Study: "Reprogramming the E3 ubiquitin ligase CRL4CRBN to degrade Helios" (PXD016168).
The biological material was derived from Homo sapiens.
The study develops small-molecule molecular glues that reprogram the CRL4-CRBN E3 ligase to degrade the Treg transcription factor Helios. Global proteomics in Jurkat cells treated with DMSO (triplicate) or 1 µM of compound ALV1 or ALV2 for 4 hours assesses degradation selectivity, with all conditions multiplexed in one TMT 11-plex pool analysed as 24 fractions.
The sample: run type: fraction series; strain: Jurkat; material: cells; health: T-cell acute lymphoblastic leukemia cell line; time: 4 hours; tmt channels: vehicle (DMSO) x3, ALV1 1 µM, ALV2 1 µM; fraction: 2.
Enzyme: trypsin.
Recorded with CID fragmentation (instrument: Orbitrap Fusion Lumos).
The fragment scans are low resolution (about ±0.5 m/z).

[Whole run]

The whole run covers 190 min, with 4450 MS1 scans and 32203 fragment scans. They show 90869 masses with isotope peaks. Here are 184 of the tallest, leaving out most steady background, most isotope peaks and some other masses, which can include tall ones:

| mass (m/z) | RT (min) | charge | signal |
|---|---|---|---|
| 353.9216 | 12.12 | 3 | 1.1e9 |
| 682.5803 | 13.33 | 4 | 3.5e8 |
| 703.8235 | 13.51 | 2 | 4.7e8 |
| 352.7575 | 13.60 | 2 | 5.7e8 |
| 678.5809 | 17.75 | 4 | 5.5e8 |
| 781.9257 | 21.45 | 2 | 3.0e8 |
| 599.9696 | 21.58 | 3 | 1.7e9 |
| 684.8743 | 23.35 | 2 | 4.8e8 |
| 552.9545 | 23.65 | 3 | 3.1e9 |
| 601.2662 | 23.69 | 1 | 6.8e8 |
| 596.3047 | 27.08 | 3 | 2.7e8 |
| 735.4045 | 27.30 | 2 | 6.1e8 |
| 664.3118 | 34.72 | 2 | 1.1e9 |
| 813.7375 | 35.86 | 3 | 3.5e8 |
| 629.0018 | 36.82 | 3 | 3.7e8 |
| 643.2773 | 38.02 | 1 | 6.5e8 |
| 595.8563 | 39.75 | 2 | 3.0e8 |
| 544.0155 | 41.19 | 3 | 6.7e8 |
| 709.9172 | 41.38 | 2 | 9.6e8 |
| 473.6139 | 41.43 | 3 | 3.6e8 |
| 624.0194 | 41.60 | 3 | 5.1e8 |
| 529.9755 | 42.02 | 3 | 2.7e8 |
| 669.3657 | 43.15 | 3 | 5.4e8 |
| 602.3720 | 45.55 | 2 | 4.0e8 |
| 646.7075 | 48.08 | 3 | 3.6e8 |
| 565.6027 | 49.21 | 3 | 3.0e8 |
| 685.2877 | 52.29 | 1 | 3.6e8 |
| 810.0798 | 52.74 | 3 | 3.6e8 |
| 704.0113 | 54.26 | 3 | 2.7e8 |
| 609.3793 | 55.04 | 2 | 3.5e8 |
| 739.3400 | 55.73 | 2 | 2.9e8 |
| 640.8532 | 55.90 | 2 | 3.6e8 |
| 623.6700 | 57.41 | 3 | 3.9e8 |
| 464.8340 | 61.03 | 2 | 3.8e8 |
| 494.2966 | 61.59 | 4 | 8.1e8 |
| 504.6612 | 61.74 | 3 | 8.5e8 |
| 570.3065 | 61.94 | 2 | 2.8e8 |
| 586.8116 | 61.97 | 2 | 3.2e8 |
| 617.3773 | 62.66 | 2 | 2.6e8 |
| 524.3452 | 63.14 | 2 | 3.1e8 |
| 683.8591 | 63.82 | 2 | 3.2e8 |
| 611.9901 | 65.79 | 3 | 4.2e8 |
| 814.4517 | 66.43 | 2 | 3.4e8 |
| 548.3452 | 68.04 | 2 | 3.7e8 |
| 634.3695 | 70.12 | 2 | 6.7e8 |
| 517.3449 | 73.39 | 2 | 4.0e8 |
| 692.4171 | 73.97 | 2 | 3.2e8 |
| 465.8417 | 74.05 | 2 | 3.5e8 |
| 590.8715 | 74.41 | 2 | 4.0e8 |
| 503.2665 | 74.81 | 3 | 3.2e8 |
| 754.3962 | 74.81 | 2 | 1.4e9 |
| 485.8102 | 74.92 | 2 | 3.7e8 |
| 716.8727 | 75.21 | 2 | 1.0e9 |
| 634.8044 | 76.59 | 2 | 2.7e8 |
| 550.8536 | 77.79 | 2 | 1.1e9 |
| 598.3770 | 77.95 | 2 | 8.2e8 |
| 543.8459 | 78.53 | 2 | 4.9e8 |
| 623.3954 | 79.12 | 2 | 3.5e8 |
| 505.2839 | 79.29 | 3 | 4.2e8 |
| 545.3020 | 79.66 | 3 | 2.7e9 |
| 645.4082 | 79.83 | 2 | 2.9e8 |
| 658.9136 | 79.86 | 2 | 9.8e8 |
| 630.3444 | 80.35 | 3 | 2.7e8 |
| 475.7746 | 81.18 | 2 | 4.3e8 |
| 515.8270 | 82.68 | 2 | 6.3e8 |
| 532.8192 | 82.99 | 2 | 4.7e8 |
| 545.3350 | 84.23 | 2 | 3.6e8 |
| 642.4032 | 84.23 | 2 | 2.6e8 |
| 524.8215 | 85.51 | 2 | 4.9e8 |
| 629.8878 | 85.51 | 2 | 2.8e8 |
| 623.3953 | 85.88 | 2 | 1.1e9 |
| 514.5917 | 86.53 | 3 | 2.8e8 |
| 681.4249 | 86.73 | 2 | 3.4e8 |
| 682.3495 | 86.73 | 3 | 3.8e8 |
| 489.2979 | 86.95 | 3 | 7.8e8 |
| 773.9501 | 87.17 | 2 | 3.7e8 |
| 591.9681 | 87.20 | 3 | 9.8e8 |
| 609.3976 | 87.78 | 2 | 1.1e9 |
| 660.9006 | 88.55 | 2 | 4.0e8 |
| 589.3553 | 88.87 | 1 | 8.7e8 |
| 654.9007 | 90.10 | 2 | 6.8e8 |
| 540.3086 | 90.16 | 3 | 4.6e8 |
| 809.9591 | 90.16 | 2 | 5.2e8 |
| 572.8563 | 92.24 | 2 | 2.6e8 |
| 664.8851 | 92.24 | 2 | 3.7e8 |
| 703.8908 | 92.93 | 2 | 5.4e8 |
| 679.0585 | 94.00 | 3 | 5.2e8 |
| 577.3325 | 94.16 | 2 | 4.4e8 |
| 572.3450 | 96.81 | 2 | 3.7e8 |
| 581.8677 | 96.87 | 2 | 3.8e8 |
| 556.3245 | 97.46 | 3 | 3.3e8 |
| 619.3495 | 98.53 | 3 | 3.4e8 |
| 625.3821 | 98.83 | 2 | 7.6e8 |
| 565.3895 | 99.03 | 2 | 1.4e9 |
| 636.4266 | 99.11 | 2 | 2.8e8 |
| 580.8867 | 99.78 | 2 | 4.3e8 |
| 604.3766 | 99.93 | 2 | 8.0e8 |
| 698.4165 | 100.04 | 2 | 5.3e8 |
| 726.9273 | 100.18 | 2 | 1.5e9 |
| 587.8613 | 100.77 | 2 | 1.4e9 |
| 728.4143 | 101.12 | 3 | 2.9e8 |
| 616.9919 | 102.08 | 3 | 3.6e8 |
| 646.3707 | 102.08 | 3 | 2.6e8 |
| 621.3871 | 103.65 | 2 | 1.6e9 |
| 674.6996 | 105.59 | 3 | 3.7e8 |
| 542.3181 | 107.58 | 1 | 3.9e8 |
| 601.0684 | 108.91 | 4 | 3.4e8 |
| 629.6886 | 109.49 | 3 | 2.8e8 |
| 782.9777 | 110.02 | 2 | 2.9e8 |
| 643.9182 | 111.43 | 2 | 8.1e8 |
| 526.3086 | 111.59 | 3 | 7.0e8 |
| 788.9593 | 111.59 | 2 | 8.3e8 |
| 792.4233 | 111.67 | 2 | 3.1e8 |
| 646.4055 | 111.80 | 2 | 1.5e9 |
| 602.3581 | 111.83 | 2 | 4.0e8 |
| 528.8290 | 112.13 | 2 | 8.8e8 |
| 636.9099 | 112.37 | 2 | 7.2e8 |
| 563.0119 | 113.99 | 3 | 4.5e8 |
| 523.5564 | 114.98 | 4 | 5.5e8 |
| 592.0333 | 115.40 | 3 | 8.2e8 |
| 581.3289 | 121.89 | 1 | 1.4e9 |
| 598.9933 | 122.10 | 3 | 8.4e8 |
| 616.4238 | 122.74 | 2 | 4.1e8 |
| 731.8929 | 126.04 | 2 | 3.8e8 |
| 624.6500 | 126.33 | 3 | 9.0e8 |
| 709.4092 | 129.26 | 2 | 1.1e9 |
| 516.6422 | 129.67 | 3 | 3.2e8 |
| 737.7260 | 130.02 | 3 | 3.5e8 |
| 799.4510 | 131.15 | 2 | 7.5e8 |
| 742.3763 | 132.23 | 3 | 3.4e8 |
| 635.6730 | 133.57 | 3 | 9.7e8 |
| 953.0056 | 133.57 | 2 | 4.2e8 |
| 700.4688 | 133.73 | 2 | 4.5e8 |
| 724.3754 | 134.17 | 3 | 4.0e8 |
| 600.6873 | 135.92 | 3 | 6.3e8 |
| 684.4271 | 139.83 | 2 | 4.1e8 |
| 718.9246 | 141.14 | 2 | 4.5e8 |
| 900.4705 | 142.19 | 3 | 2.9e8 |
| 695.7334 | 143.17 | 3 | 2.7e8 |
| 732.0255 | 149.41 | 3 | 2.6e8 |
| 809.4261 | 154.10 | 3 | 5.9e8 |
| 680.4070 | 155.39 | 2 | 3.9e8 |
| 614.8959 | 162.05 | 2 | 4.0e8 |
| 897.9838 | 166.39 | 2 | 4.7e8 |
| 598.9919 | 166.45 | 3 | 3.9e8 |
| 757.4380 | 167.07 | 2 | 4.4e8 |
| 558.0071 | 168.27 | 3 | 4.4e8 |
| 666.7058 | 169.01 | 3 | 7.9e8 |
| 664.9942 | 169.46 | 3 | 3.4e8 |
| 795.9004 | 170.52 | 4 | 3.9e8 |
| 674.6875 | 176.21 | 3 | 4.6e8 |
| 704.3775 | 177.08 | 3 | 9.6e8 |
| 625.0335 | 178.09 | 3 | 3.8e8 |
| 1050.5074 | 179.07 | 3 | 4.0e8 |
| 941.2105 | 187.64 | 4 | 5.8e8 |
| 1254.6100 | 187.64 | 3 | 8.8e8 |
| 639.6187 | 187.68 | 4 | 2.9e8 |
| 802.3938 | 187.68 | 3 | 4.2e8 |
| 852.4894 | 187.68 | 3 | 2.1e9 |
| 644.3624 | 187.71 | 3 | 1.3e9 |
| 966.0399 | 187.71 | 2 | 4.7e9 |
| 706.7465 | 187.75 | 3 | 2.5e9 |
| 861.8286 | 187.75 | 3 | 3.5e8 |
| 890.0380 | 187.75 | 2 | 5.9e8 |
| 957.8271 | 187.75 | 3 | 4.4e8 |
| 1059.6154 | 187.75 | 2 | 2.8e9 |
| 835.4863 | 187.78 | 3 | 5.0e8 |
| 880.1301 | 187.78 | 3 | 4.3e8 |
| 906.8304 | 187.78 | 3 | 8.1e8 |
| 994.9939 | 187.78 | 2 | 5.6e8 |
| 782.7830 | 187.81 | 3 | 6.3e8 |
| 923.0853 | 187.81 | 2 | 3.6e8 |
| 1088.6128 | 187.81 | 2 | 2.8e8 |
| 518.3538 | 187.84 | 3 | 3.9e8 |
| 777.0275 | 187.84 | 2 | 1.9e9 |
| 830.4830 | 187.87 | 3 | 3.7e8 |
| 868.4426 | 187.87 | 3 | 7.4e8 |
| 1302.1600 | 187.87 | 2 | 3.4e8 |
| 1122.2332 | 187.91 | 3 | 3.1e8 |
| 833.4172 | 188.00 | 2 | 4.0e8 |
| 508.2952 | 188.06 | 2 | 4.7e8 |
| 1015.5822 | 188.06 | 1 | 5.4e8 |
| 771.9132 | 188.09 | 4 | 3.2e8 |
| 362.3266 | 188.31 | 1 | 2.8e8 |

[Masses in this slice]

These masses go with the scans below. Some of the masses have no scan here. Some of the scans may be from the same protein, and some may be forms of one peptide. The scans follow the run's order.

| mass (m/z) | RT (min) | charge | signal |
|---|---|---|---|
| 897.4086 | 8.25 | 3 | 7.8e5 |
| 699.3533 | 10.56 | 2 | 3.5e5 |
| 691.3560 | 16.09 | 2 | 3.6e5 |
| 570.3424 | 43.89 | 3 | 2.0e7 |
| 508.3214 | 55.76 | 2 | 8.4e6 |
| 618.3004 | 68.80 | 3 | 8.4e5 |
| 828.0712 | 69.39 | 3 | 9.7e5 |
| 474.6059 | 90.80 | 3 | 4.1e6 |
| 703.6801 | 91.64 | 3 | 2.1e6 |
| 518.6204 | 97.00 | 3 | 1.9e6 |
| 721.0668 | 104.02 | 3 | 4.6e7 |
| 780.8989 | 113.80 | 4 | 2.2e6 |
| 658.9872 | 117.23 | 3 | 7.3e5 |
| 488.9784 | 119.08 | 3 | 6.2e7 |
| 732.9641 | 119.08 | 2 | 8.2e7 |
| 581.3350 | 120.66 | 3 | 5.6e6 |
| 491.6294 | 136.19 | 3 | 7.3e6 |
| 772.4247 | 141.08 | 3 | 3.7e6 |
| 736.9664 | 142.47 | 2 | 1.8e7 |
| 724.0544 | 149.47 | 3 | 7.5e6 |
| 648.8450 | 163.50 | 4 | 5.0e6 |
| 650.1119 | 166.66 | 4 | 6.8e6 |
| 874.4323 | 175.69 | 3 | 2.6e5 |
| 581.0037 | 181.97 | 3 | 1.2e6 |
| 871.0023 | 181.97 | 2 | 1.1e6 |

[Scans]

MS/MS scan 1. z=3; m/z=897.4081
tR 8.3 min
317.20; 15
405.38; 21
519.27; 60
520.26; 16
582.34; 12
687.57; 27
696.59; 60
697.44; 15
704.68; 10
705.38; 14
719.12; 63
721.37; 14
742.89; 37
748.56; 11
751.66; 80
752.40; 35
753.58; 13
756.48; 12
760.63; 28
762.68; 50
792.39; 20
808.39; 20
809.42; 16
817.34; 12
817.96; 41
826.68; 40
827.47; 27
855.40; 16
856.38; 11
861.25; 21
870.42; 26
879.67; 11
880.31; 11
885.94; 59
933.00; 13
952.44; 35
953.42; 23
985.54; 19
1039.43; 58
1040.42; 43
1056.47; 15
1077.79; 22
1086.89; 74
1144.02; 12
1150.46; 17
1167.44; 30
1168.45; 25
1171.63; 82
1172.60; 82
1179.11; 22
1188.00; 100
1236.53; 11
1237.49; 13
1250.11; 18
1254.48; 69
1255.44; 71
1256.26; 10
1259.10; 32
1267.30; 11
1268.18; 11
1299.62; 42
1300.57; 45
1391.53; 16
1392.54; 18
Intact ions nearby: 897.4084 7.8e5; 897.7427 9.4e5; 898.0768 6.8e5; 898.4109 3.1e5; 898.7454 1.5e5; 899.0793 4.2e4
Peaks accounted for: 519.27 -> y4 | 721.37 -> y6 | 808.39 -> y7 | 952.44 -> y9 | 1039.43 -> y10 | 1167.44 -> y11 | 1254.48 -> y12 | 1391.53 -> y13 | 696.59 -> y13²⁺ | 760.63 -> y14²⁺ | 817.96 -> y15²⁺ | 1188.00 -> y24²⁺ | 317.20 -> b1 | 582.34 -> b4 | 756.48 -> b6 | 985.54 -> b9 | 1056.47 -> b10 | 1171.63 -> b11 | 1299.62 -> b12 | 719.12 -> b13²⁺ | 762.68 -> b14²⁺ | 826.68 -> b15²⁺ | 1086.89 -> b21²⁺ | 1150.46 -> y11-NH3 | 1236.53 -> y12-H2O | 1237.49 -> y12-NH3 | 520.26 -> y4 isotope | 953.42 -> y9 isotope | 1040.42 -> y10 isotope | 1168.45 -> y11 isotope
Call: (+229.16)-SPPASSAASADQHSQSGSSSDNTER (confident, 99%)

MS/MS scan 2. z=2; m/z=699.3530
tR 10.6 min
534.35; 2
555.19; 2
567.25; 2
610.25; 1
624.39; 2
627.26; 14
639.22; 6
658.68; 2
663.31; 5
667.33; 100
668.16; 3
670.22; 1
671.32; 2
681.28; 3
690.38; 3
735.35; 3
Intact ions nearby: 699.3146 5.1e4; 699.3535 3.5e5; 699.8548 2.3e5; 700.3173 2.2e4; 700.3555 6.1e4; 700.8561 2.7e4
Peaks accounted for: 663.31 -> y4 | 735.35 -> b4 | 690.38 -> prec-H2O²⁺
Call: (+229.16)-M(+15.99)ENDESAK(+229.16) (fairly confident, 90%)

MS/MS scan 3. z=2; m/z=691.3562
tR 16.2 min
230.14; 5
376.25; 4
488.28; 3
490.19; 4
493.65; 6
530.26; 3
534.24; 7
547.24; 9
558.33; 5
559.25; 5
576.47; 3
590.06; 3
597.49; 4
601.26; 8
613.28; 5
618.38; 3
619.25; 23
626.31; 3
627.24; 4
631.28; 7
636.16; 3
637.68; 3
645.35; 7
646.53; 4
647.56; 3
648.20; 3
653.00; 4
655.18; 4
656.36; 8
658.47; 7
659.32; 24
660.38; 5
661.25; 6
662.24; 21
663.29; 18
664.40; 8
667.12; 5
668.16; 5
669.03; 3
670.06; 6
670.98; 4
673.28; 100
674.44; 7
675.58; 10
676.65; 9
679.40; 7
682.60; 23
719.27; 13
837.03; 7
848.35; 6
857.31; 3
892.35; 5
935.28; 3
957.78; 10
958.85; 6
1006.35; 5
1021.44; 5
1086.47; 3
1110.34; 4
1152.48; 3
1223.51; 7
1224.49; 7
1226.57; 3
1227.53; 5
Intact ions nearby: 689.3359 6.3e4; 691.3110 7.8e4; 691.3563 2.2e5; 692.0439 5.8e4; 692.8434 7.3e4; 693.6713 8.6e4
Peaks accounted for: 376.25 -> y1 | 534.24 -> y3 | 892.35 -> y6 | 1021.44 -> y7 | 490.19 -> b2 | 719.27 -> b4 | 848.35 -> b5 | 935.28 -> b6 | 1006.35 -> b7 | 645.35 -> y4-H2O | 682.60 -> prec-H2O²⁺
Call: (+229.16)-MENDESAK(+229.16) (confident, 99%)

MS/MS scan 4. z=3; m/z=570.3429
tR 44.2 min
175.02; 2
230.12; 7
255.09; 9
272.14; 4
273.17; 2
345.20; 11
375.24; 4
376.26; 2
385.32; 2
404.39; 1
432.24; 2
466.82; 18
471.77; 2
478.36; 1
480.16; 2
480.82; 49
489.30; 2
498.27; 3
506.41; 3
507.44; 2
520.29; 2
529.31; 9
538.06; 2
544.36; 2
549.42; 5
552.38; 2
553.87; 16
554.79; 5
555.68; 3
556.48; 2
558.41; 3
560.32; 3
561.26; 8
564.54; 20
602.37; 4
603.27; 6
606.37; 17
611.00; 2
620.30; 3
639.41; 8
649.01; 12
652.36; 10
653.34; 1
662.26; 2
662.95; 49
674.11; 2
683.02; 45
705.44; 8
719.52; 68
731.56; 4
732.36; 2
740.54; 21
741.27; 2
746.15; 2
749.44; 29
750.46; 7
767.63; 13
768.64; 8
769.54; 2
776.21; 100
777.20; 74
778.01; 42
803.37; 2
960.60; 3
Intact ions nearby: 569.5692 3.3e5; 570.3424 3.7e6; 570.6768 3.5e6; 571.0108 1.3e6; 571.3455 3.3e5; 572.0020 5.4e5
Peaks accounted for: 272.14 -> y2 | 385.32 -> y3 | 498.27 -> y4 | 652.36 -> y6 | 749.44 -> y7 | 375.24 -> y7²⁺ | 553.87 -> y8²⁺ | 639.41 -> y10²⁺ | 683.02 -> y11²⁺ | 345.20 -> b1 | 432.24 -> b2 | 603.27 -> b4 | 960.60 -> b5 | 480.82 -> b5²⁺ | 529.31 -> b6²⁺ | 606.37 -> b8²⁺ | 662.95 -> b9²⁺ | 719.52 -> b10²⁺ | 255.09 -> y2-NH3 | 564.54 -> prec-H2O³⁺ | 653.34 -> y6 isotope | 750.46 -> y7 isotope
Call: (+229.16)-DSGNK(+229.16)PPGLLPR (confident, 99%)

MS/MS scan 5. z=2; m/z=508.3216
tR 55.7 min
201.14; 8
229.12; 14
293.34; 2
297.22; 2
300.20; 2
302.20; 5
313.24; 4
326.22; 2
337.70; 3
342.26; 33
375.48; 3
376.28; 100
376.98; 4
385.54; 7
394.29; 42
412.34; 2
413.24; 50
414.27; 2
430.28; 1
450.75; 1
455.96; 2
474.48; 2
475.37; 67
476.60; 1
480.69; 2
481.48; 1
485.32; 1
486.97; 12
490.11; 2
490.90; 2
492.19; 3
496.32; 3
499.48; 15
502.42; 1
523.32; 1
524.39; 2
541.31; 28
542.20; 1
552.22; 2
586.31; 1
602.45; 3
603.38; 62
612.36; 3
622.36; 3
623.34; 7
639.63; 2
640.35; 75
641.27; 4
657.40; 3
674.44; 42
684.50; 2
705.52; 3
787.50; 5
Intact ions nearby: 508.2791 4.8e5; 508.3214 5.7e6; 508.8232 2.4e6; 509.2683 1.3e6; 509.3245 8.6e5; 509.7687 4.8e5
Peaks accounted for: 376.28 -> y1 | 475.37 -> y2 | 603.38 -> y3 | 674.44 -> y4 | 337.70 -> y4²⁺ | 787.50 -> y5 | 394.29 -> y5²⁺ | 229.12 -> b2 | 342.26 -> b3 | 413.24 -> b4 | 541.31 -> b5 | 640.35 -> b6 | 657.40 -> y4-NH3 | 524.39 -> b5-NH3 | 622.36 -> b6-H2O | 623.34 -> b6-NH3 | 201.14 -> a2 | 612.36 -> a6 | 499.48 -> prec-H2O²⁺ | 414.27 -> b4 isotope | 542.20 -> b5 isotope | 641.27 -> b6 isotope
Call: DILAQVK(+229.16) (confident, 99%)

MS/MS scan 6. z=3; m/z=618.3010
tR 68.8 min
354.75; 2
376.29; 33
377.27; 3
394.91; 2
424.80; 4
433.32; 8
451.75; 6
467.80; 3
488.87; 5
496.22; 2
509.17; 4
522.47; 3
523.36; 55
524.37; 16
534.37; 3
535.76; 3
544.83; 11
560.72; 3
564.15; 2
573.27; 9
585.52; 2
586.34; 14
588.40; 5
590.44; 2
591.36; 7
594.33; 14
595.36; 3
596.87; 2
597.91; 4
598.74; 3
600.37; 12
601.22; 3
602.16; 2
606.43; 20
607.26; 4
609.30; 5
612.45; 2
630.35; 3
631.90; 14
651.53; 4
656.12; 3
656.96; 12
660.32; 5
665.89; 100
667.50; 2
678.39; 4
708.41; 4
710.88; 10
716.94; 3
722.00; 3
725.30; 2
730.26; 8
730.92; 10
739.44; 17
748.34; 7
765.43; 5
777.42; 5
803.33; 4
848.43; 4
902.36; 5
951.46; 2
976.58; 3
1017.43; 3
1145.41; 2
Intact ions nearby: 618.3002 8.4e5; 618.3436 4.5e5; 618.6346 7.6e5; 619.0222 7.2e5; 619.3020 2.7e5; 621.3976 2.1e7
Peaks accounted for: 376.29 -> y1 | 523.36 -> y2 | 594.33 -> y3 | 708.41 -> y4 | 951.46 -> y7 | 496.22 -> b5 | 803.33 -> b7 | 902.36 -> b8 | 451.75 -> b8²⁺ | 1017.43 -> b9 | 509.17 -> b9²⁺ | 544.83 -> b10²⁺ | 1145.41 -> b11 | 573.27 -> b11²⁺ | 630.35 -> b12²⁺ | 665.89 -> b13²⁺ | 739.44 -> b14²⁺ | 656.96 -> b13-H2O²⁺ | 730.26 -> b14-H2O²⁺ or y11²⁺ | 377.27 -> y1 isotope | 524.37 -> y2 isotope | 595.36 -> y3 isotope
Call: HDAATC(+57.02)FVDAGNAFK(+229.16) (confident, 99%)

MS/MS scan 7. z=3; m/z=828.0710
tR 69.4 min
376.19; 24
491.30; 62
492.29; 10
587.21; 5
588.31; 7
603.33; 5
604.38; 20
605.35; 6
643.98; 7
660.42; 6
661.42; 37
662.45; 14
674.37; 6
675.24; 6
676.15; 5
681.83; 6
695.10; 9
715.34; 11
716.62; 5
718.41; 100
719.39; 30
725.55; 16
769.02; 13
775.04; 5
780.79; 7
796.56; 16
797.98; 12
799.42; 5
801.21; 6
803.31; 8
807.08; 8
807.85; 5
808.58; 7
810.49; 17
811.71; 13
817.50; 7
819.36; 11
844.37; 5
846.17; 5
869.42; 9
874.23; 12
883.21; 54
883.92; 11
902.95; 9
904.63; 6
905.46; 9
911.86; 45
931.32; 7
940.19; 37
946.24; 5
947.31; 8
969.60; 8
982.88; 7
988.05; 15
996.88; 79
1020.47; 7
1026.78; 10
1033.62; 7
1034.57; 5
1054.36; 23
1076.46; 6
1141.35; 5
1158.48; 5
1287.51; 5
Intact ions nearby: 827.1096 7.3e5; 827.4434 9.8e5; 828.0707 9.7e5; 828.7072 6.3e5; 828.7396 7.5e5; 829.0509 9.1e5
Peaks accounted for: 376.19 -> y1 | 491.30 -> y2 | 604.38 -> y3 | 661.42 -> y4 | 718.41 -> y5 | 1033.62 -> y8 | 904.63 -> y14²⁺ | 1026.78 -> y16²⁺ | 675.24 -> b6 | 1158.48 -> b10 | 643.98 -> b11²⁺ | 725.55 -> b12²⁺ | 883.21 -> b15²⁺ | 911.86 -> b16²⁺ | 940.19 -> b17²⁺ | 996.88 -> b18²⁺ | 1054.36 -> b19²⁺ | 769.02 -> b13²⁺ or y12-H2O²⁺ | 492.29 -> y2 isotope | 605.35 -> y3 isotope | 662.45 -> y4 isotope | 719.39 -> y5 isotope | 1034.57 -> y8 isotope
Call: AMEVDERPTEQYSDIGGLDK(+229.16) (confident, 99%)

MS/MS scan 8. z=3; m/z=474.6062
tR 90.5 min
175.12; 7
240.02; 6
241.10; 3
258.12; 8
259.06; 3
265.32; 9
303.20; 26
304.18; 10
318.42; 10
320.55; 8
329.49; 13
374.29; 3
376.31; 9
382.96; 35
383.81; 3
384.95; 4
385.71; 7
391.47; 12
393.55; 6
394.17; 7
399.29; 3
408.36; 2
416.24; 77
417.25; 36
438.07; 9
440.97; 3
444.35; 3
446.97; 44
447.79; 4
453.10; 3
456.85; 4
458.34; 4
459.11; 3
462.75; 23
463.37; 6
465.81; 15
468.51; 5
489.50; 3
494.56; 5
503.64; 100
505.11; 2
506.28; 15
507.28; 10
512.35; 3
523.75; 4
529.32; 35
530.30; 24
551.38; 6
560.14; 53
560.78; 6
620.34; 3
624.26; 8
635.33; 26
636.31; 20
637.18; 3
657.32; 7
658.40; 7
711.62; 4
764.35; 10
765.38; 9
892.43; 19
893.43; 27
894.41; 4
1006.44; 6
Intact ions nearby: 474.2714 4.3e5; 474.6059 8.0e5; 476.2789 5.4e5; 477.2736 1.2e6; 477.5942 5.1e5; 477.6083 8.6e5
Peaks accounted for: 175.12 -> y1 | 303.20 -> y2 | 416.24 -> y3 | 529.32 -> y4 | 265.32 -> y4²⁺ | 657.32 -> y5 | 329.49 -> y5²⁺ | 458.34 -> y7²⁺ | 506.28 -> b2 | 635.33 -> b3 | 764.35 -> b4 | 382.96 -> b4²⁺ | 892.43 -> b5 | 446.97 -> b5²⁺ | 503.64 -> b6²⁺ | 560.14 -> b7²⁺
Call: (+229.16)-YIEEQLLQR via the M+1 peak (confident, 99%)

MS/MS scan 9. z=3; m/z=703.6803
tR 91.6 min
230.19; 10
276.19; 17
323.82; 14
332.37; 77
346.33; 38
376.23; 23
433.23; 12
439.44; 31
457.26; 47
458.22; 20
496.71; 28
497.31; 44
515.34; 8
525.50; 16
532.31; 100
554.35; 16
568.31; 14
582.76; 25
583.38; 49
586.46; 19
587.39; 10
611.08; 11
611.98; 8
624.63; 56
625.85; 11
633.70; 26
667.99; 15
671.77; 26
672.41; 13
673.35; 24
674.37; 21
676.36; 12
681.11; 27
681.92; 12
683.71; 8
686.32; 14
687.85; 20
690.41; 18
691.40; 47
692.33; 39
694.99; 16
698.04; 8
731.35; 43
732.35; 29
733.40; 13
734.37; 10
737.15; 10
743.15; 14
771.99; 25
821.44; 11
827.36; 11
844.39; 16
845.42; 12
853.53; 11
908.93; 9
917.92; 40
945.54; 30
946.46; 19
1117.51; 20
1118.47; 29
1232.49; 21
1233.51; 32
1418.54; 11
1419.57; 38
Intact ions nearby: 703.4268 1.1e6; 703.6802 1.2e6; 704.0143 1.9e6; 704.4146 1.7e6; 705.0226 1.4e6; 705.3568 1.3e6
Peaks accounted for: 276.19 -> y2 | 568.31 -> y4 | 731.35 -> y5 | 844.39 -> y6 | 945.54 -> y7 | 1117.51 -> y9 | 1232.49 -> y10 | 1418.54 -> y11 | 457.26 -> b2 | 554.35 -> b3 | 691.40 -> b4 | 346.33 -> b4²⁺ | 439.44 -> b5²⁺ | 496.71 -> b6²⁺ | 525.50 -> b7²⁺ | 582.76 -> b8²⁺ | 633.70 -> b9²⁺ | 917.92 -> b13²⁺ | 673.35 -> b4-H2O | 827.36 -> y6-NH3 or y13²⁺ | 698.04 -> prec-H2O³⁺ | 946.46 -> y7 isotope
Call: (+229.16)-LNPHWDGDTIYYETR (confident, 99%)

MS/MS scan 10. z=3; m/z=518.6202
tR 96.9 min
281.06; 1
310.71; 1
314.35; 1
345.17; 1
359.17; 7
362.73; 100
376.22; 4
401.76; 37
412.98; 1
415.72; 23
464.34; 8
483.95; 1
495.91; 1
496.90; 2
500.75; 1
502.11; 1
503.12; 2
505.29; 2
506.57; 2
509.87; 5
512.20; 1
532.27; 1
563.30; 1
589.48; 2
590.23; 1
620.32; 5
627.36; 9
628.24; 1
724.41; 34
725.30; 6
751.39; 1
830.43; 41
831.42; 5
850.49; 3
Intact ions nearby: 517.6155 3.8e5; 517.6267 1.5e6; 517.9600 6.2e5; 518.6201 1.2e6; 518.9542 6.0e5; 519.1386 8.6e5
Peaks accounted for: 627.36 -> y6 | 724.41 -> y7 | 362.73 -> y7²⁺ | 620.32 -> b3 | 359.17 -> b4²⁺ | 830.43 -> b5 | 415.72 -> b5²⁺ | 464.34 -> b6²⁺ | 628.24 -> y6 isotope | 725.30 -> y7 isotope | 831.42 -> b5 isotope
Call: (+229.16)-WM(+15.99)GPIPPAVNAR (fairly confident, 90%)

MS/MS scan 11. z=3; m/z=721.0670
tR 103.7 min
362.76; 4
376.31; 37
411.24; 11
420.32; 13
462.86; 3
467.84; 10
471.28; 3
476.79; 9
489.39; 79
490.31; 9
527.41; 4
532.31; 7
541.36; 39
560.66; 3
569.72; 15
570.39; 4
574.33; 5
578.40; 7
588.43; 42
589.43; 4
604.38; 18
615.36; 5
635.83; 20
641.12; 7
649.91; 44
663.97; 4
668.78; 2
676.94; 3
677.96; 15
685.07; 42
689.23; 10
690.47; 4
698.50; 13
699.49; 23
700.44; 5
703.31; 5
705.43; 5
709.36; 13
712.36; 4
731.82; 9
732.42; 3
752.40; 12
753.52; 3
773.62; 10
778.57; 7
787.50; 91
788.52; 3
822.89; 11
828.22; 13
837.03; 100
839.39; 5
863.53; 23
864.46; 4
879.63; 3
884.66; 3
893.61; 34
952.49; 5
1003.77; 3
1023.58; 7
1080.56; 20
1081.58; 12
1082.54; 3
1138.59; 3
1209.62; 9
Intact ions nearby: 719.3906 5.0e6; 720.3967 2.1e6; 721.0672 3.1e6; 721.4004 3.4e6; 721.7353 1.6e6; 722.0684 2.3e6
Peaks accounted for: 376.31 -> y1 | 489.39 -> y2 | 588.43 -> y3 | 863.53 -> y5 | 1023.58 -> y6 | 1080.56 -> y7 | 1209.62 -> y8 | 705.43 -> y10²⁺ | 471.28 -> b2 | 615.36 -> b4 | 752.40 -> b5 | 839.39 -> b6 | 420.32 -> b6²⁺ | 952.49 -> b7 | 476.79 -> b7²⁺ | 1138.59 -> b9 | 569.72 -> b9²⁺ | 649.91 -> b10²⁺ | 787.50 -> b12²⁺ | 837.03 -> b13²⁺ | 893.61 -> b14²⁺ | 698.50 -> y4-H2O | 699.49 -> y4-NH3 | 467.84 -> b7-H2O²⁺ | 490.31 -> y2 isotope | 589.43 -> y3 isotope | 700.44 -> y4-NH3 isotope | 753.52 -> b5 isotope | 864.46 -> y5 isotope
Call: (+229.16)-IQSGHSLEGC(+57.02)FQVIK(+229.16) (confident, 99%)

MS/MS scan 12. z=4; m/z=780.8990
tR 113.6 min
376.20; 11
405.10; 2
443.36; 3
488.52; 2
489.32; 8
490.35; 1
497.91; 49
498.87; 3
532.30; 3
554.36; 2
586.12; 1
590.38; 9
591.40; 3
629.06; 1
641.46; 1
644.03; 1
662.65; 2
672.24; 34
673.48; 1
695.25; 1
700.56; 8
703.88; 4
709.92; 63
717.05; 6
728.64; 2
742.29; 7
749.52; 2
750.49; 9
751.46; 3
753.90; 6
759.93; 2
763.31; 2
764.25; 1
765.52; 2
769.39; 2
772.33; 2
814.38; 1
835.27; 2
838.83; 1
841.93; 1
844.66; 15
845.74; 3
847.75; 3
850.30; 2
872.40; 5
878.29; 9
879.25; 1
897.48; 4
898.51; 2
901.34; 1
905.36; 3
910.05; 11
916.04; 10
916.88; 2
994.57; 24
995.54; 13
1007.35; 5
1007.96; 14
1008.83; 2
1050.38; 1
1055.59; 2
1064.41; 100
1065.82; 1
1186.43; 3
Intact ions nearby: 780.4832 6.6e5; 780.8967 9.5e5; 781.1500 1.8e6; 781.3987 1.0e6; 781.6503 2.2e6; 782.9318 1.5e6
Peaks accounted for: 376.20 -> y1 | 489.32 -> y2 | 590.38 -> y3 | 750.49 -> y4 | 897.48 -> y5 | 994.57 -> y6 | 497.91 -> y6²⁺ | 717.05 -> b10²⁺ | 1007.96 -> b15²⁺ | 672.24 -> b15³⁺ | 1064.41 -> b16²⁺ | 709.92 -> b16³⁺ | 916.04 -> b21³⁺ | 878.29 -> b13²⁺ or b20³⁺ | 910.05 -> b21-H2O³⁺ or b21-NH3³⁺ | 490.35 -> y2 isotope | 591.40 -> y3 isotope | 751.46 -> y4 isotope | 898.51 -> y5 isotope | 995.54 -> y6 isotope
Call: (+229.16)-LTESYNSHRDPPEEEIPFC(+57.02)TLK(+229.16) (confident, 99%)

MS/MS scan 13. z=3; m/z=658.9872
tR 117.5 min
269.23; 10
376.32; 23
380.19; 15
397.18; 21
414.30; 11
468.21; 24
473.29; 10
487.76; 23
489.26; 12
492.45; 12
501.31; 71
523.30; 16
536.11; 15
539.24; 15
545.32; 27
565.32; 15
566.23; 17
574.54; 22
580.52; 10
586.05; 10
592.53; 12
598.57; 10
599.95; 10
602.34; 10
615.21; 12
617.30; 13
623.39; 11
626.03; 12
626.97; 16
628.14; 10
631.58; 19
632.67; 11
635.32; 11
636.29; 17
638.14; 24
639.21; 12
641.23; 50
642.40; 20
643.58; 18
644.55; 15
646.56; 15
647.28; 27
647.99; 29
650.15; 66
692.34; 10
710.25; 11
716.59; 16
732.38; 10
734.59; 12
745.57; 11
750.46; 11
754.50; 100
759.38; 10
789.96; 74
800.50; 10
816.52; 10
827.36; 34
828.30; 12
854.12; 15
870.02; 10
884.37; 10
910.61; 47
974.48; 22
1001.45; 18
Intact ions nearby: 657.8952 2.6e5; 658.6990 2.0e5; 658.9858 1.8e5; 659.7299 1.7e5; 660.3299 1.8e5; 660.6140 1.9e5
Peaks accounted for: 269.23 -> y2 | 397.18 -> y3 | 468.21 -> y4 | 539.24 -> y5 | 827.36 -> y7 | 414.30 -> y7²⁺ | 974.48 -> y8 | 487.76 -> y8²⁺ | 523.30 -> y9²⁺ | 580.52 -> y10²⁺ | 617.30 -> b3 | 759.38 -> b5 | 1001.45 -> b8 | 501.31 -> b8²⁺ | 754.50 -> b12²⁺ | 789.96 -> b13²⁺ | 854.12 -> b14²⁺ | 910.61 -> b15²⁺ | 380.19 -> y3-NH3 or b5²⁺ | 816.52 -> y15²⁺ or b6 | 828.30 -> y7 isotope
Call: (+229.16)-NWSAAGNAFC(+57.02)QAAQLH (confident, 99%)

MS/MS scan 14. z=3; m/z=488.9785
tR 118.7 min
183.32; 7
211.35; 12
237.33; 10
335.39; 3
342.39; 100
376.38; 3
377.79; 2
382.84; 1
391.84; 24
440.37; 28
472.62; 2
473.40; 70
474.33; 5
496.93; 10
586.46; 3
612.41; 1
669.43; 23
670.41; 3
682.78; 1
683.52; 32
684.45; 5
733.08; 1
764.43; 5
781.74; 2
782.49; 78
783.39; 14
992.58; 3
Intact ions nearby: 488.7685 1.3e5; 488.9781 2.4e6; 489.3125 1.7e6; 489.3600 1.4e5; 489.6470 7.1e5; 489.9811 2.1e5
Peaks accounted for: 376.38 -> y1 | 473.40 -> y2 | 237.33 -> y2²⁺ | 586.46 -> y3 | 683.52 -> y4 | 342.39 -> y4²⁺ | 612.41 -> b4 | 669.43 -> b5 | 335.39 -> b5²⁺ | 782.49 -> b6 | 391.84 -> b6²⁺ | 440.37 -> b7²⁺ | 992.58 -> b8 | 496.93 -> b8²⁺ | 764.43 -> b6-H2O | 474.33 -> y2 isotope | 670.41 -> b5 isotope | 684.45 -> y4 isotope | 783.39 -> b6 isotope
Call: (+229.16)-VPGEGLPLPK(+229.16) (confident, 99%)

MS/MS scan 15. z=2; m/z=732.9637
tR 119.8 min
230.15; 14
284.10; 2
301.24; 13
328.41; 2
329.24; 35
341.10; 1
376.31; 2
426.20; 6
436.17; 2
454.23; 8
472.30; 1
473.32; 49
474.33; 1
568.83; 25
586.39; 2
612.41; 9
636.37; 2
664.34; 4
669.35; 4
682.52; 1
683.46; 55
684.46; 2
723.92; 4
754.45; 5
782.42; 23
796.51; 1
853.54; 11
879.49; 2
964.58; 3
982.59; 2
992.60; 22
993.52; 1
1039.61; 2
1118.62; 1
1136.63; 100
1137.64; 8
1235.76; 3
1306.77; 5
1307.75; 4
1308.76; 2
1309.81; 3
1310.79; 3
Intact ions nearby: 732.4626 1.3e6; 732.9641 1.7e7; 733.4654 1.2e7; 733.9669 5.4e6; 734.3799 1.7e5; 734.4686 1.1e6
Same neutral mass as scan 14, in a different charge state. Recurring here: that scan's b4, b5, b6, b8, y1, y2, y3 and y4.
Peaks accounted for: 376.31 -> y1 | 473.32 -> y2 | 586.39 -> y3 | 683.46 -> y4 | 853.54 -> y6 | 1136.63 -> y9 | 568.83 -> y9²⁺ | 329.24 -> b1 | 426.20 -> b2 | 612.41 -> b4 | 669.35 -> b5 | 782.42 -> b6 | 879.49 -> b7 | 992.60 -> b8 | 1118.62 -> y9-H2O | 301.24 -> a1 | 754.45 -> a6 | 723.92 -> prec-H2O²⁺ | 474.33 -> y2 isotope | 684.46 -> y4 isotope | 993.52 -> b8 isotope | 1137.64 -> y9 isotope
Call: (+229.16)-VPGEGLPLPK(+229.16) (confident, 99%)

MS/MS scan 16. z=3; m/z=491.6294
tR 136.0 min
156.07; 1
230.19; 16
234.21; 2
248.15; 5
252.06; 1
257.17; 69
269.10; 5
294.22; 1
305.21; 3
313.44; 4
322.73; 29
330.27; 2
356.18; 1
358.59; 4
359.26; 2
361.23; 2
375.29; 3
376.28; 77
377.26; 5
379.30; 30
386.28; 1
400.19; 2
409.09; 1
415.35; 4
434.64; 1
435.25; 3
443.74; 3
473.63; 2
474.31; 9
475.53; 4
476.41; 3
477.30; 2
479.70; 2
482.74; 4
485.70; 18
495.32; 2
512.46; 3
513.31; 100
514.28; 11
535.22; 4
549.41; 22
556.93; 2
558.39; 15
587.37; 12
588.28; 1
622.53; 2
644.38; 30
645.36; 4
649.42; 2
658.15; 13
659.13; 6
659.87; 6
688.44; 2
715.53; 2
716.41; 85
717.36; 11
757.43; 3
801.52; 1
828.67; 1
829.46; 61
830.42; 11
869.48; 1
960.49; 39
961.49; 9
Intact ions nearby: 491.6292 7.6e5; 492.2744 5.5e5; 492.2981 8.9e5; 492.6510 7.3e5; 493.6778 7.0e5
Peaks accounted for: 376.28 -> y1 | 513.31 -> y2 | 257.17 -> y2²⁺ | 644.38 -> y3 | 322.73 -> y3²⁺ | 757.43 -> y4 | 379.30 -> y4²⁺ | 443.74 -> y5²⁺ | 361.23 -> b1 | 474.31 -> b2 | 587.37 -> b3 | 716.41 -> b4 | 829.46 -> b5 | 415.35 -> b5²⁺ | 960.49 -> b6 | 549.41 -> b7²⁺ | 495.32 -> y2-H2O | 485.70 -> prec-H2O³⁺ | 377.26 -> y1 isotope | 514.28 -> y2 isotope | 588.28 -> b3 isotope | 645.36 -> y3 isotope | 717.36 -> b4 isotope | 830.42 -> b5 isotope | 961.49 -> b6 isotope
Call: (+229.16)-MILEIMHK(+229.16) (confident, 99%)

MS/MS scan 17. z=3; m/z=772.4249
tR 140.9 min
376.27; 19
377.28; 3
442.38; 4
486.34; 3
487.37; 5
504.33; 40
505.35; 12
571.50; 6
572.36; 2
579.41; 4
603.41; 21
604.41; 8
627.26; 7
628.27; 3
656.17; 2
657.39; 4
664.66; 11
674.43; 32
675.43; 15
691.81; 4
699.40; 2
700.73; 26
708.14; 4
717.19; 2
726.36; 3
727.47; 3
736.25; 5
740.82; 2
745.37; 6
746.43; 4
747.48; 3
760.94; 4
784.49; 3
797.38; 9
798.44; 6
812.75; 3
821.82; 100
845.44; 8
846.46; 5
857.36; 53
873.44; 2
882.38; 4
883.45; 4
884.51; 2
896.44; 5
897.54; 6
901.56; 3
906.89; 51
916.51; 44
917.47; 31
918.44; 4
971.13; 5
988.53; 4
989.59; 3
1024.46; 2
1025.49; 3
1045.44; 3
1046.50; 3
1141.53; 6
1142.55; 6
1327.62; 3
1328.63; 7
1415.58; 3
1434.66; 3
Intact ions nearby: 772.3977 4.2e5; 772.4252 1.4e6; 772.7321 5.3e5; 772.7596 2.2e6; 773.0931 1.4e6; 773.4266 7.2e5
Peaks accounted for: 376.27 -> y1 | 504.33 -> y2 | 603.41 -> y3 | 674.43 -> y4 | 901.56 -> y6 | 988.53 -> y7 | 700.73 -> y11²⁺ | 442.38 -> b2 | 845.44 -> b6 | 916.51 -> b7 | 1141.53 -> b10 | 1327.62 -> b11 | 664.66 -> b11²⁺ | 821.82 -> b14²⁺ | 857.36 -> b15²⁺ | 906.89 -> b16²⁺ | 486.34 -> y2-H2O | 657.39 -> y4-NH3 | 377.28 -> y1 isotope | 505.35 -> y2 isotope | 604.41 -> y3 isotope | 675.43 -> y4 isotope | 846.46 -> b6 isotope | 917.47 -> b7 isotope | 989.59 -> y7 isotope
Call: (+229.16)-VLDC(+57.02)GAAPGAWSQVAVQK(+229.16) (confident, 99%)

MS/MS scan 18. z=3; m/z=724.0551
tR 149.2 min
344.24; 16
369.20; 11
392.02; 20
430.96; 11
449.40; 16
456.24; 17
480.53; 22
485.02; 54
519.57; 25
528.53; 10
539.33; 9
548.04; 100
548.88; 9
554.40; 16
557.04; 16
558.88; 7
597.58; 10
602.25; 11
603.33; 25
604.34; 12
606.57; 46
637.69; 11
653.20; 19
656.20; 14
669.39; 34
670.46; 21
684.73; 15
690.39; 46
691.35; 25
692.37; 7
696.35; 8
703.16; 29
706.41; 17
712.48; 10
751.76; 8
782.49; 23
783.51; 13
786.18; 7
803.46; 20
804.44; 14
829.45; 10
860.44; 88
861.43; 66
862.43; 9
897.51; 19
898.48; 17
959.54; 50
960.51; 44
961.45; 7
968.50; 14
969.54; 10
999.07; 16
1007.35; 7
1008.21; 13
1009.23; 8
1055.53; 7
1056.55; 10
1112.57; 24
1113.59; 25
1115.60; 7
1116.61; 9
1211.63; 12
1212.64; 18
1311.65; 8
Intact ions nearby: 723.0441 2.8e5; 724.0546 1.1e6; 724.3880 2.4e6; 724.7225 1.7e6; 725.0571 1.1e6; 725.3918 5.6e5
Peaks accounted for: 369.20 -> y3 | 456.24 -> y4 | 603.33 -> y5 | 690.39 -> y6 | 803.46 -> y7 | 860.44 -> y8 | 430.96 -> y8²⁺ | 959.54 -> y9 | 480.53 -> y9²⁺ | 1115.60 -> y11 | 637.69 -> y13²⁺ | 751.76 -> y15²⁺ | 344.24 -> b1 | 554.40 -> b3 | 669.39 -> b4 | 782.49 -> b5 | 897.51 -> b6 | 968.50 -> b7 | 485.02 -> b7²⁺ | 1055.53 -> b8 | 1112.57 -> b9 | 557.04 -> b9²⁺ | 1211.63 -> b10 | 606.57 -> b10²⁺ | 656.20 -> b11²⁺ | 684.73 -> b12²⁺ | 548.04 -> b9-H2O²⁺ | 597.58 -> b10-H2O²⁺ | 604.34 -> y5 isotope | 691.35 -> y6 isotope | 783.51 -> b5 isotope | 969.54 -> b7 isotope
Call: (+229.16)-NPLDIDASGVVGLSFSGHR (confident, 99%)

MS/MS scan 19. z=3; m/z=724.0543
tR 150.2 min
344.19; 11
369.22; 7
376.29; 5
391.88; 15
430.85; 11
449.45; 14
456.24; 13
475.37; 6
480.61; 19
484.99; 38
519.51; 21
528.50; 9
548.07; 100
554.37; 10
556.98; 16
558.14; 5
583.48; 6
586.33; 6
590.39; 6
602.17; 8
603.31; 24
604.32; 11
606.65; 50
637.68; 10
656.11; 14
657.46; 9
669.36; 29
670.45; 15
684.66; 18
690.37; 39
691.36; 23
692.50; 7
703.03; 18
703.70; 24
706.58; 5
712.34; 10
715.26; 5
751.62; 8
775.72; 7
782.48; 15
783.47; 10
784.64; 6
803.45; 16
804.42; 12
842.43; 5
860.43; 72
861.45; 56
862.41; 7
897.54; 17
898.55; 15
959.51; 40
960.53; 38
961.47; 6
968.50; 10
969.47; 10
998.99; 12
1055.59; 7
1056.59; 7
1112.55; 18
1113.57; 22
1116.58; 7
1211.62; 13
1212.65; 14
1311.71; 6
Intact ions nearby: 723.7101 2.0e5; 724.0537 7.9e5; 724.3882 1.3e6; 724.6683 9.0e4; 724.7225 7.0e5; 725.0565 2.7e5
The same precursor as scan 18. Recurring here: scan 18's y6, y7, y8, y8²⁺, y9, y9²⁺, y13²⁺ and y15²⁺.
Peaks accounted for: 369.22 -> y3 | 456.24 -> y4 | 603.31 -> y5 | 690.37 -> y6 | 803.45 -> y7 | 860.43 -> y8 | 430.85 -> y8²⁺ | 959.51 -> y9 | 480.61 -> y9²⁺ | 637.68 -> y13²⁺ | 751.62 -> y15²⁺ | 344.19 -> b1 | 554.37 -> b3 | 669.36 -> b4 | 782.48 -> b5 | 391.88 -> b5²⁺ | 897.54 -> b6 | 449.45 -> b6²⁺ | 968.50 -> b7 | 484.99 -> b7²⁺ | 1055.59 -> b8 | 1112.55 -> b9 | 556.98 -> b9²⁺ | 1211.62 -> b10 | 606.65 -> b10²⁺ | 656.11 -> b11²⁺ | 684.66 -> b12²⁺ | 998.99 -> b18²⁺ | 586.33 -> y5-NH3 | 842.43 -> y8-H2O | 548.07 -> b9-H2O²⁺ | 604.32 -> y5 isotope | 670.45 -> b4 isotope | 691.36 -> y6 isotope
Call: (+229.16)-NPLDIDASGVVGLSFSGHR (confident, 99%)

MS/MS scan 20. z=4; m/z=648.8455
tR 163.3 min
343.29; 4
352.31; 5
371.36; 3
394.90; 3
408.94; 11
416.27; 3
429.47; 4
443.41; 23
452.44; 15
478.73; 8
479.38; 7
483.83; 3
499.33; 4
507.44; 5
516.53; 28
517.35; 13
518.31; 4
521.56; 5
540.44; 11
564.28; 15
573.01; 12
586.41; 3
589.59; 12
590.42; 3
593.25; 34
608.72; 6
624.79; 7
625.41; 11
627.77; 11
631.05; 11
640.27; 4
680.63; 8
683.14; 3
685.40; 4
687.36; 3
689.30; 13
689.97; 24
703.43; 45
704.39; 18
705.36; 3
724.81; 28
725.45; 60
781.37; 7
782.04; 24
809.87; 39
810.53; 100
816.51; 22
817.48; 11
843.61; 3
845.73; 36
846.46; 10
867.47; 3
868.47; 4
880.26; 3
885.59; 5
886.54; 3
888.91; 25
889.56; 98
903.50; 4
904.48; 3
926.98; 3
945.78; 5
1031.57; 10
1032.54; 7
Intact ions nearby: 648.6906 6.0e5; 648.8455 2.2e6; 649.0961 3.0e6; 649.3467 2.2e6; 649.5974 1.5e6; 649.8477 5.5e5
Peaks accounted for: 589.59 -> y10²⁺ | 689.30 -> y12²⁺ | 724.81 -> y13²⁺ | 809.87 -> y15²⁺ | 540.44 -> y15³⁺ | 845.73 -> y16²⁺ | 564.28 -> y16³⁺ | 888.91 -> y17²⁺ | 593.25 -> y17³⁺ | 631.05 -> y18³⁺ | 416.27 -> b2 | 703.43 -> b4 | 816.51 -> b5 | 408.94 -> b5²⁺ | 903.50 -> b6 | 452.44 -> b6²⁺ | 1031.57 -> b8 | 516.53 -> b8²⁺ | 573.01 -> b9²⁺ | 499.33 -> b3-H2O | 685.40 -> b4-H2O | 885.59 -> b6-H2O | 704.39 -> b4 isotope | 817.48 -> b5 isotope | 886.54 -> b6-H2O isotope | 904.48 -> b6 isotope | 1032.54 -> b8 isotope
Call: (+229.16)-SVTWISAGLAEAGHLEGHC(+57.02)LVR (confident, 99%)

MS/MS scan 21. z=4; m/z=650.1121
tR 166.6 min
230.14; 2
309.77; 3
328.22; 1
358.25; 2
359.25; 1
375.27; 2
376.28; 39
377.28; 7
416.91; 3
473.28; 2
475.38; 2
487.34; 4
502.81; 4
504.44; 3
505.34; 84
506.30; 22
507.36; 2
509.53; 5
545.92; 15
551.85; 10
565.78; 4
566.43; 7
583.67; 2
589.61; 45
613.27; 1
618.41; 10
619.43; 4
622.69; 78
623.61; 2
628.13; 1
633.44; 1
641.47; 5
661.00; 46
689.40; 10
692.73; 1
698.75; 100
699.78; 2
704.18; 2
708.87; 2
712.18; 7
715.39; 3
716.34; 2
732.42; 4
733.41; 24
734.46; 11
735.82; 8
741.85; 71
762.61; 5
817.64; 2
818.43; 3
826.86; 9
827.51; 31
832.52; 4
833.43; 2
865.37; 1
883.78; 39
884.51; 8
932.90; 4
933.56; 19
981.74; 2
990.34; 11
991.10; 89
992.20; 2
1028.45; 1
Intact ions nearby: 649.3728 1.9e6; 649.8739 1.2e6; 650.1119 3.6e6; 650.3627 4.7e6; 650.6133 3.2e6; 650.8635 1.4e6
Peaks accounted for: 376.28 -> y1 | 505.34 -> y2 | 618.41 -> y3 | 733.41 -> y4 | 832.52 -> y5 | 416.91 -> y5²⁺ | 473.28 -> y6²⁺ | 504.44 -> b2 | 509.53 -> b7²⁺ | 712.18 -> b10²⁺ | 762.61 -> b11²⁺ | 826.86 -> b12²⁺ | 551.85 -> b12³⁺ | 883.78 -> b13²⁺ | 622.69 -> b14³⁺ | 990.34 -> b15²⁺ | 661.00 -> b15³⁺ | 698.75 -> b16³⁺ | 741.85 -> b17³⁺ | 715.39 -> y4-H2O | 545.92 -> b12-H2O³⁺ | 589.61 -> b13³⁺ or a3 | 377.28 -> y1 isotope | 506.30 -> y2 isotope | 619.43 -> y3 isotope | 716.34 -> y4-H2O isotope | 833.43 -> y5 isotope
Call: (+229.16)-HHISIAEIYETELVDIEK(+229.16) (confident, 99%)

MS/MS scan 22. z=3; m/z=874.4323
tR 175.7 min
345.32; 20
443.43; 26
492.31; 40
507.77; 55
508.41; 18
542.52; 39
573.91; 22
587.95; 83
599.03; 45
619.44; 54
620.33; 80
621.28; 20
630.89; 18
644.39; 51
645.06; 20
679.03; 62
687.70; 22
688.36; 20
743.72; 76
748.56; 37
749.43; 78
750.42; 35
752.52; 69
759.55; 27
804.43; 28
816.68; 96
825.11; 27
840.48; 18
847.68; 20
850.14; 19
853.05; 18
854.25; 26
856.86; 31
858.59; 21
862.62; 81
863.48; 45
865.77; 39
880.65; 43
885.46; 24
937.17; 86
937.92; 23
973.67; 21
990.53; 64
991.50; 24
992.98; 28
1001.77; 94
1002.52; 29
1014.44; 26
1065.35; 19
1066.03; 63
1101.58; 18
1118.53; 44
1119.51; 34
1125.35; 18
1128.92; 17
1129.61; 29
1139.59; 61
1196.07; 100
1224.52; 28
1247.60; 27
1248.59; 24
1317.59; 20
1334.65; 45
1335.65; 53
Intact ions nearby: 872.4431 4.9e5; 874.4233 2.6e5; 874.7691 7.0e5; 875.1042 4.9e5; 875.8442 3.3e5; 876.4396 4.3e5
Peaks accounted for: 345.32 -> y3 | 492.31 -> y4 | 620.33 -> y5 | 749.43 -> y6 | 862.62 -> y7 | 990.53 -> y8 | 1118.53 -> y9 | 1247.60 -> y10 | 1334.65 -> y11 | 804.43 -> y13²⁺ | 937.92 -> y15²⁺ | 619.44 -> b3 | 748.56 -> b4 | 885.46 -> b5 | 443.43 -> b5²⁺ | 1014.44 -> b6 | 507.77 -> b6²⁺ | 587.95 -> b7²⁺ | 644.39 -> b8²⁺ | 687.70 -> b9²⁺ | 752.52 -> b10²⁺ | 816.68 -> b11²⁺ | 880.65 -> b12²⁺ | 937.17 -> b13²⁺ | 1196.07 -> b17²⁺ | 1224.52 -> b18²⁺ | 1101.58 -> y9-NH3 | 1001.77 -> b14²⁺ or y16²⁺ | 621.28 -> y5 isotope | 750.42 -> y6 isotope | 863.48 -> y7 isotope | 991.50 -> y8 isotope | 1119.51 -> y9 isotope | 1248.59 -> y10 isotope
Call: (+229.16)-FLEEHEC(+57.02)LSEQQLEQFLGR (confident, 99%)

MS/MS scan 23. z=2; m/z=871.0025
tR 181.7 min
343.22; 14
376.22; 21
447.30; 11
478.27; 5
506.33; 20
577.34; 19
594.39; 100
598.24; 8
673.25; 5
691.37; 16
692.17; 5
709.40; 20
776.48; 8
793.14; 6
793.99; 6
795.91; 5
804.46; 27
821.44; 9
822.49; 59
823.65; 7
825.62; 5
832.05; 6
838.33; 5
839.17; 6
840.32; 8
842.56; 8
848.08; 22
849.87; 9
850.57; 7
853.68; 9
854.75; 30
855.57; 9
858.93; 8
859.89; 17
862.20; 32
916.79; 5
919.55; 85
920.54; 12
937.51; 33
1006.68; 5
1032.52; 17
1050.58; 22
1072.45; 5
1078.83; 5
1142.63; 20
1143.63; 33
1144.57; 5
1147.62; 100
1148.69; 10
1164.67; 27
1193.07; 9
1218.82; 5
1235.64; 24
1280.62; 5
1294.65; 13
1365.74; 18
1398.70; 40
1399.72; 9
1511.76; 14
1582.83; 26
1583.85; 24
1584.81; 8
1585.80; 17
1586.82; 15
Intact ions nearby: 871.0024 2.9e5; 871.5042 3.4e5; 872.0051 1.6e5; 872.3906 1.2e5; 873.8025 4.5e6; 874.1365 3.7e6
Peaks accounted for: 376.22 -> y1 | 447.30 -> y2 | 594.39 -> y3 | 709.40 -> y4 | 822.49 -> y5 | 937.51 -> y6 | 1050.58 -> y7 | 1164.67 -> y8 | 1235.64 -> y9 | 1398.70 -> y10 | 343.22 -> b1 | 506.33 -> b2 | 577.34 -> b3 | 691.37 -> b4 | 804.46 -> b5 | 919.55 -> b6 | 1032.52 -> b7 | 1147.62 -> b8 | 1294.65 -> b9 | 1365.74 -> b10 | 673.25 -> b4-H2O | 478.27 -> a2 | 776.48 -> a5 | 862.20 -> prec-H2O²⁺ | 692.17 -> b4 isotope | 823.65 -> y5 isotope | 920.54 -> b6 isotope | 1148.69 -> b8 isotope | 1399.72 -> y10 isotope
Call: (+229.16)-LYANLDLDFAK(+229.16) (confident, 99%)

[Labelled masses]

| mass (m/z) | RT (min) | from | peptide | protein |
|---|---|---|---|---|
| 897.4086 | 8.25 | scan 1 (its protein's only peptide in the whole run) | (+229.16)-SPPASSAASADQHSQSGSSSDNTER | YAF2 (rests on one peptide) |
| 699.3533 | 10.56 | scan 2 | (+229.16)-M(+15.99)ENDESAK(+229.16) | MYEF2 |
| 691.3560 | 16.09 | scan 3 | (+229.16)-MENDESAK(+229.16) | MYEF2 |
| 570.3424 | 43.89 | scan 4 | (+229.16)-DSGNK(+229.16)PPGLLPR | GSTK1 |
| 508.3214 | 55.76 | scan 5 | DILAQVK(+229.16) | IGF2BP1 (or a close relative) |
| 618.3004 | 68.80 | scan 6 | HDAATC(+57.02)FVDAGNAFK(+229.16) | NAPA |
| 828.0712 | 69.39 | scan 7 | AMEVDERPTEQYSDIGGLDK(+229.16) | PSMC3 |
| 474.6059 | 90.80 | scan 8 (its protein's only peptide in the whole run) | (+229.16)-YIEEQLLQR via the M+1 peak | ARL2BP (rests on one peptide) |
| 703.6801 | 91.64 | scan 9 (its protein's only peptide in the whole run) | (+229.16)-LNPHWDGDTIYYETR | PXDN (rests on one peptide) |
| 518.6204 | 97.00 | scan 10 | (+229.16)-WM(+15.99)GPIPPAVNAR | GSTK1 |
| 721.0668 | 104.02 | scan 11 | (+229.16)-IQSGHSLEGC(+57.02)FQVIK(+229.16) | UBA6 |
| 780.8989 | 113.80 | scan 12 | (+229.16)-LTESYNSHRDPPEEEIPFC(+57.02)TLK(+229.16) | UBA6 |
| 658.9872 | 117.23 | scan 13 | (+229.16)-NWSAAGNAFC(+57.02)QAAQLH | NAPA |
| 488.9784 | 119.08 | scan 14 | (+229.16)-VPGEGLPLPK(+229.16) | DNAJB1 |
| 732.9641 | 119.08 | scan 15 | (+229.16)-VPGEGLPLPK(+229.16) | DNAJB1 |
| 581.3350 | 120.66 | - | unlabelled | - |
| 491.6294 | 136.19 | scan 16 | (+229.16)-MILEIMHK(+229.16) | IGF2BP1 |
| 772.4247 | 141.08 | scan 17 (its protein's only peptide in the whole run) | (+229.16)-VLDC(+57.02)GAAPGAWSQVAVQK(+229.16) | MRM2 (rests on one peptide) |
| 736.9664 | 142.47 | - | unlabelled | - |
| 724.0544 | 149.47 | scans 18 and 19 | (+229.16)-NPLDIDASGVVGLSFSGHR | FBXO22 |
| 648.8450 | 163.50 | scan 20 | (+229.16)-SVTWISAGLAEAGHLEGHC(+57.02)LVR | FBXO22 |
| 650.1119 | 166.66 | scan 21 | (+229.16)-HHISIAEIYETELVDIEK(+229.16) | NAPA |
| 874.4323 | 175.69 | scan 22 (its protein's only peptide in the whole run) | (+229.16)-FLEEHEC(+57.02)LSEQQLEQFLGR | KCNK1 (rests on one peptide) |
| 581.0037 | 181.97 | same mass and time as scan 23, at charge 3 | (+229.16)-LYANLDLDFAK(+229.16) | RICTOR |
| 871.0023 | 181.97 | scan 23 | (+229.16)-LYANLDLDFAK(+229.16) | RICTOR |

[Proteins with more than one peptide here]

- Scans 4 and 10: 2 peptides of Glutathione S-transferase kappa 1 (GSTK1, Q9Y2Q3). These scans cover residues 50-61 and 214-225 of its 226 residues.
- Scans 5 and 16: 2 peptides of Insulin-like growth factor 2 mRNA-binding protein 1 (IGF2BP1, Q9NZI8). These scans cover residues 259-266 and 555-561 of its 577 residues. 1 of the peptides could also come from a close relative.
- Scans 6, 13 and 21: 3 peptides of Alpha-soluble NSF attachment protein (NAPA, P54920). These scans cover residues 57-72, 79-93 and 123-140 of its 295 residues.
- Scans 11 and 12: 2 peptides of Ubiquitin-like modifier-activating enzyme 6 (UBA6, A0AVT1). These scans cover residues 607-628 and 673-687 of its 1052 residues.
- Scans 18, 19 and 20: 2 peptides of F-box only protein 22 (FBXO22, Q8NEZ5). These scans cover residues 65-86 and 266-284 of its 403 residues.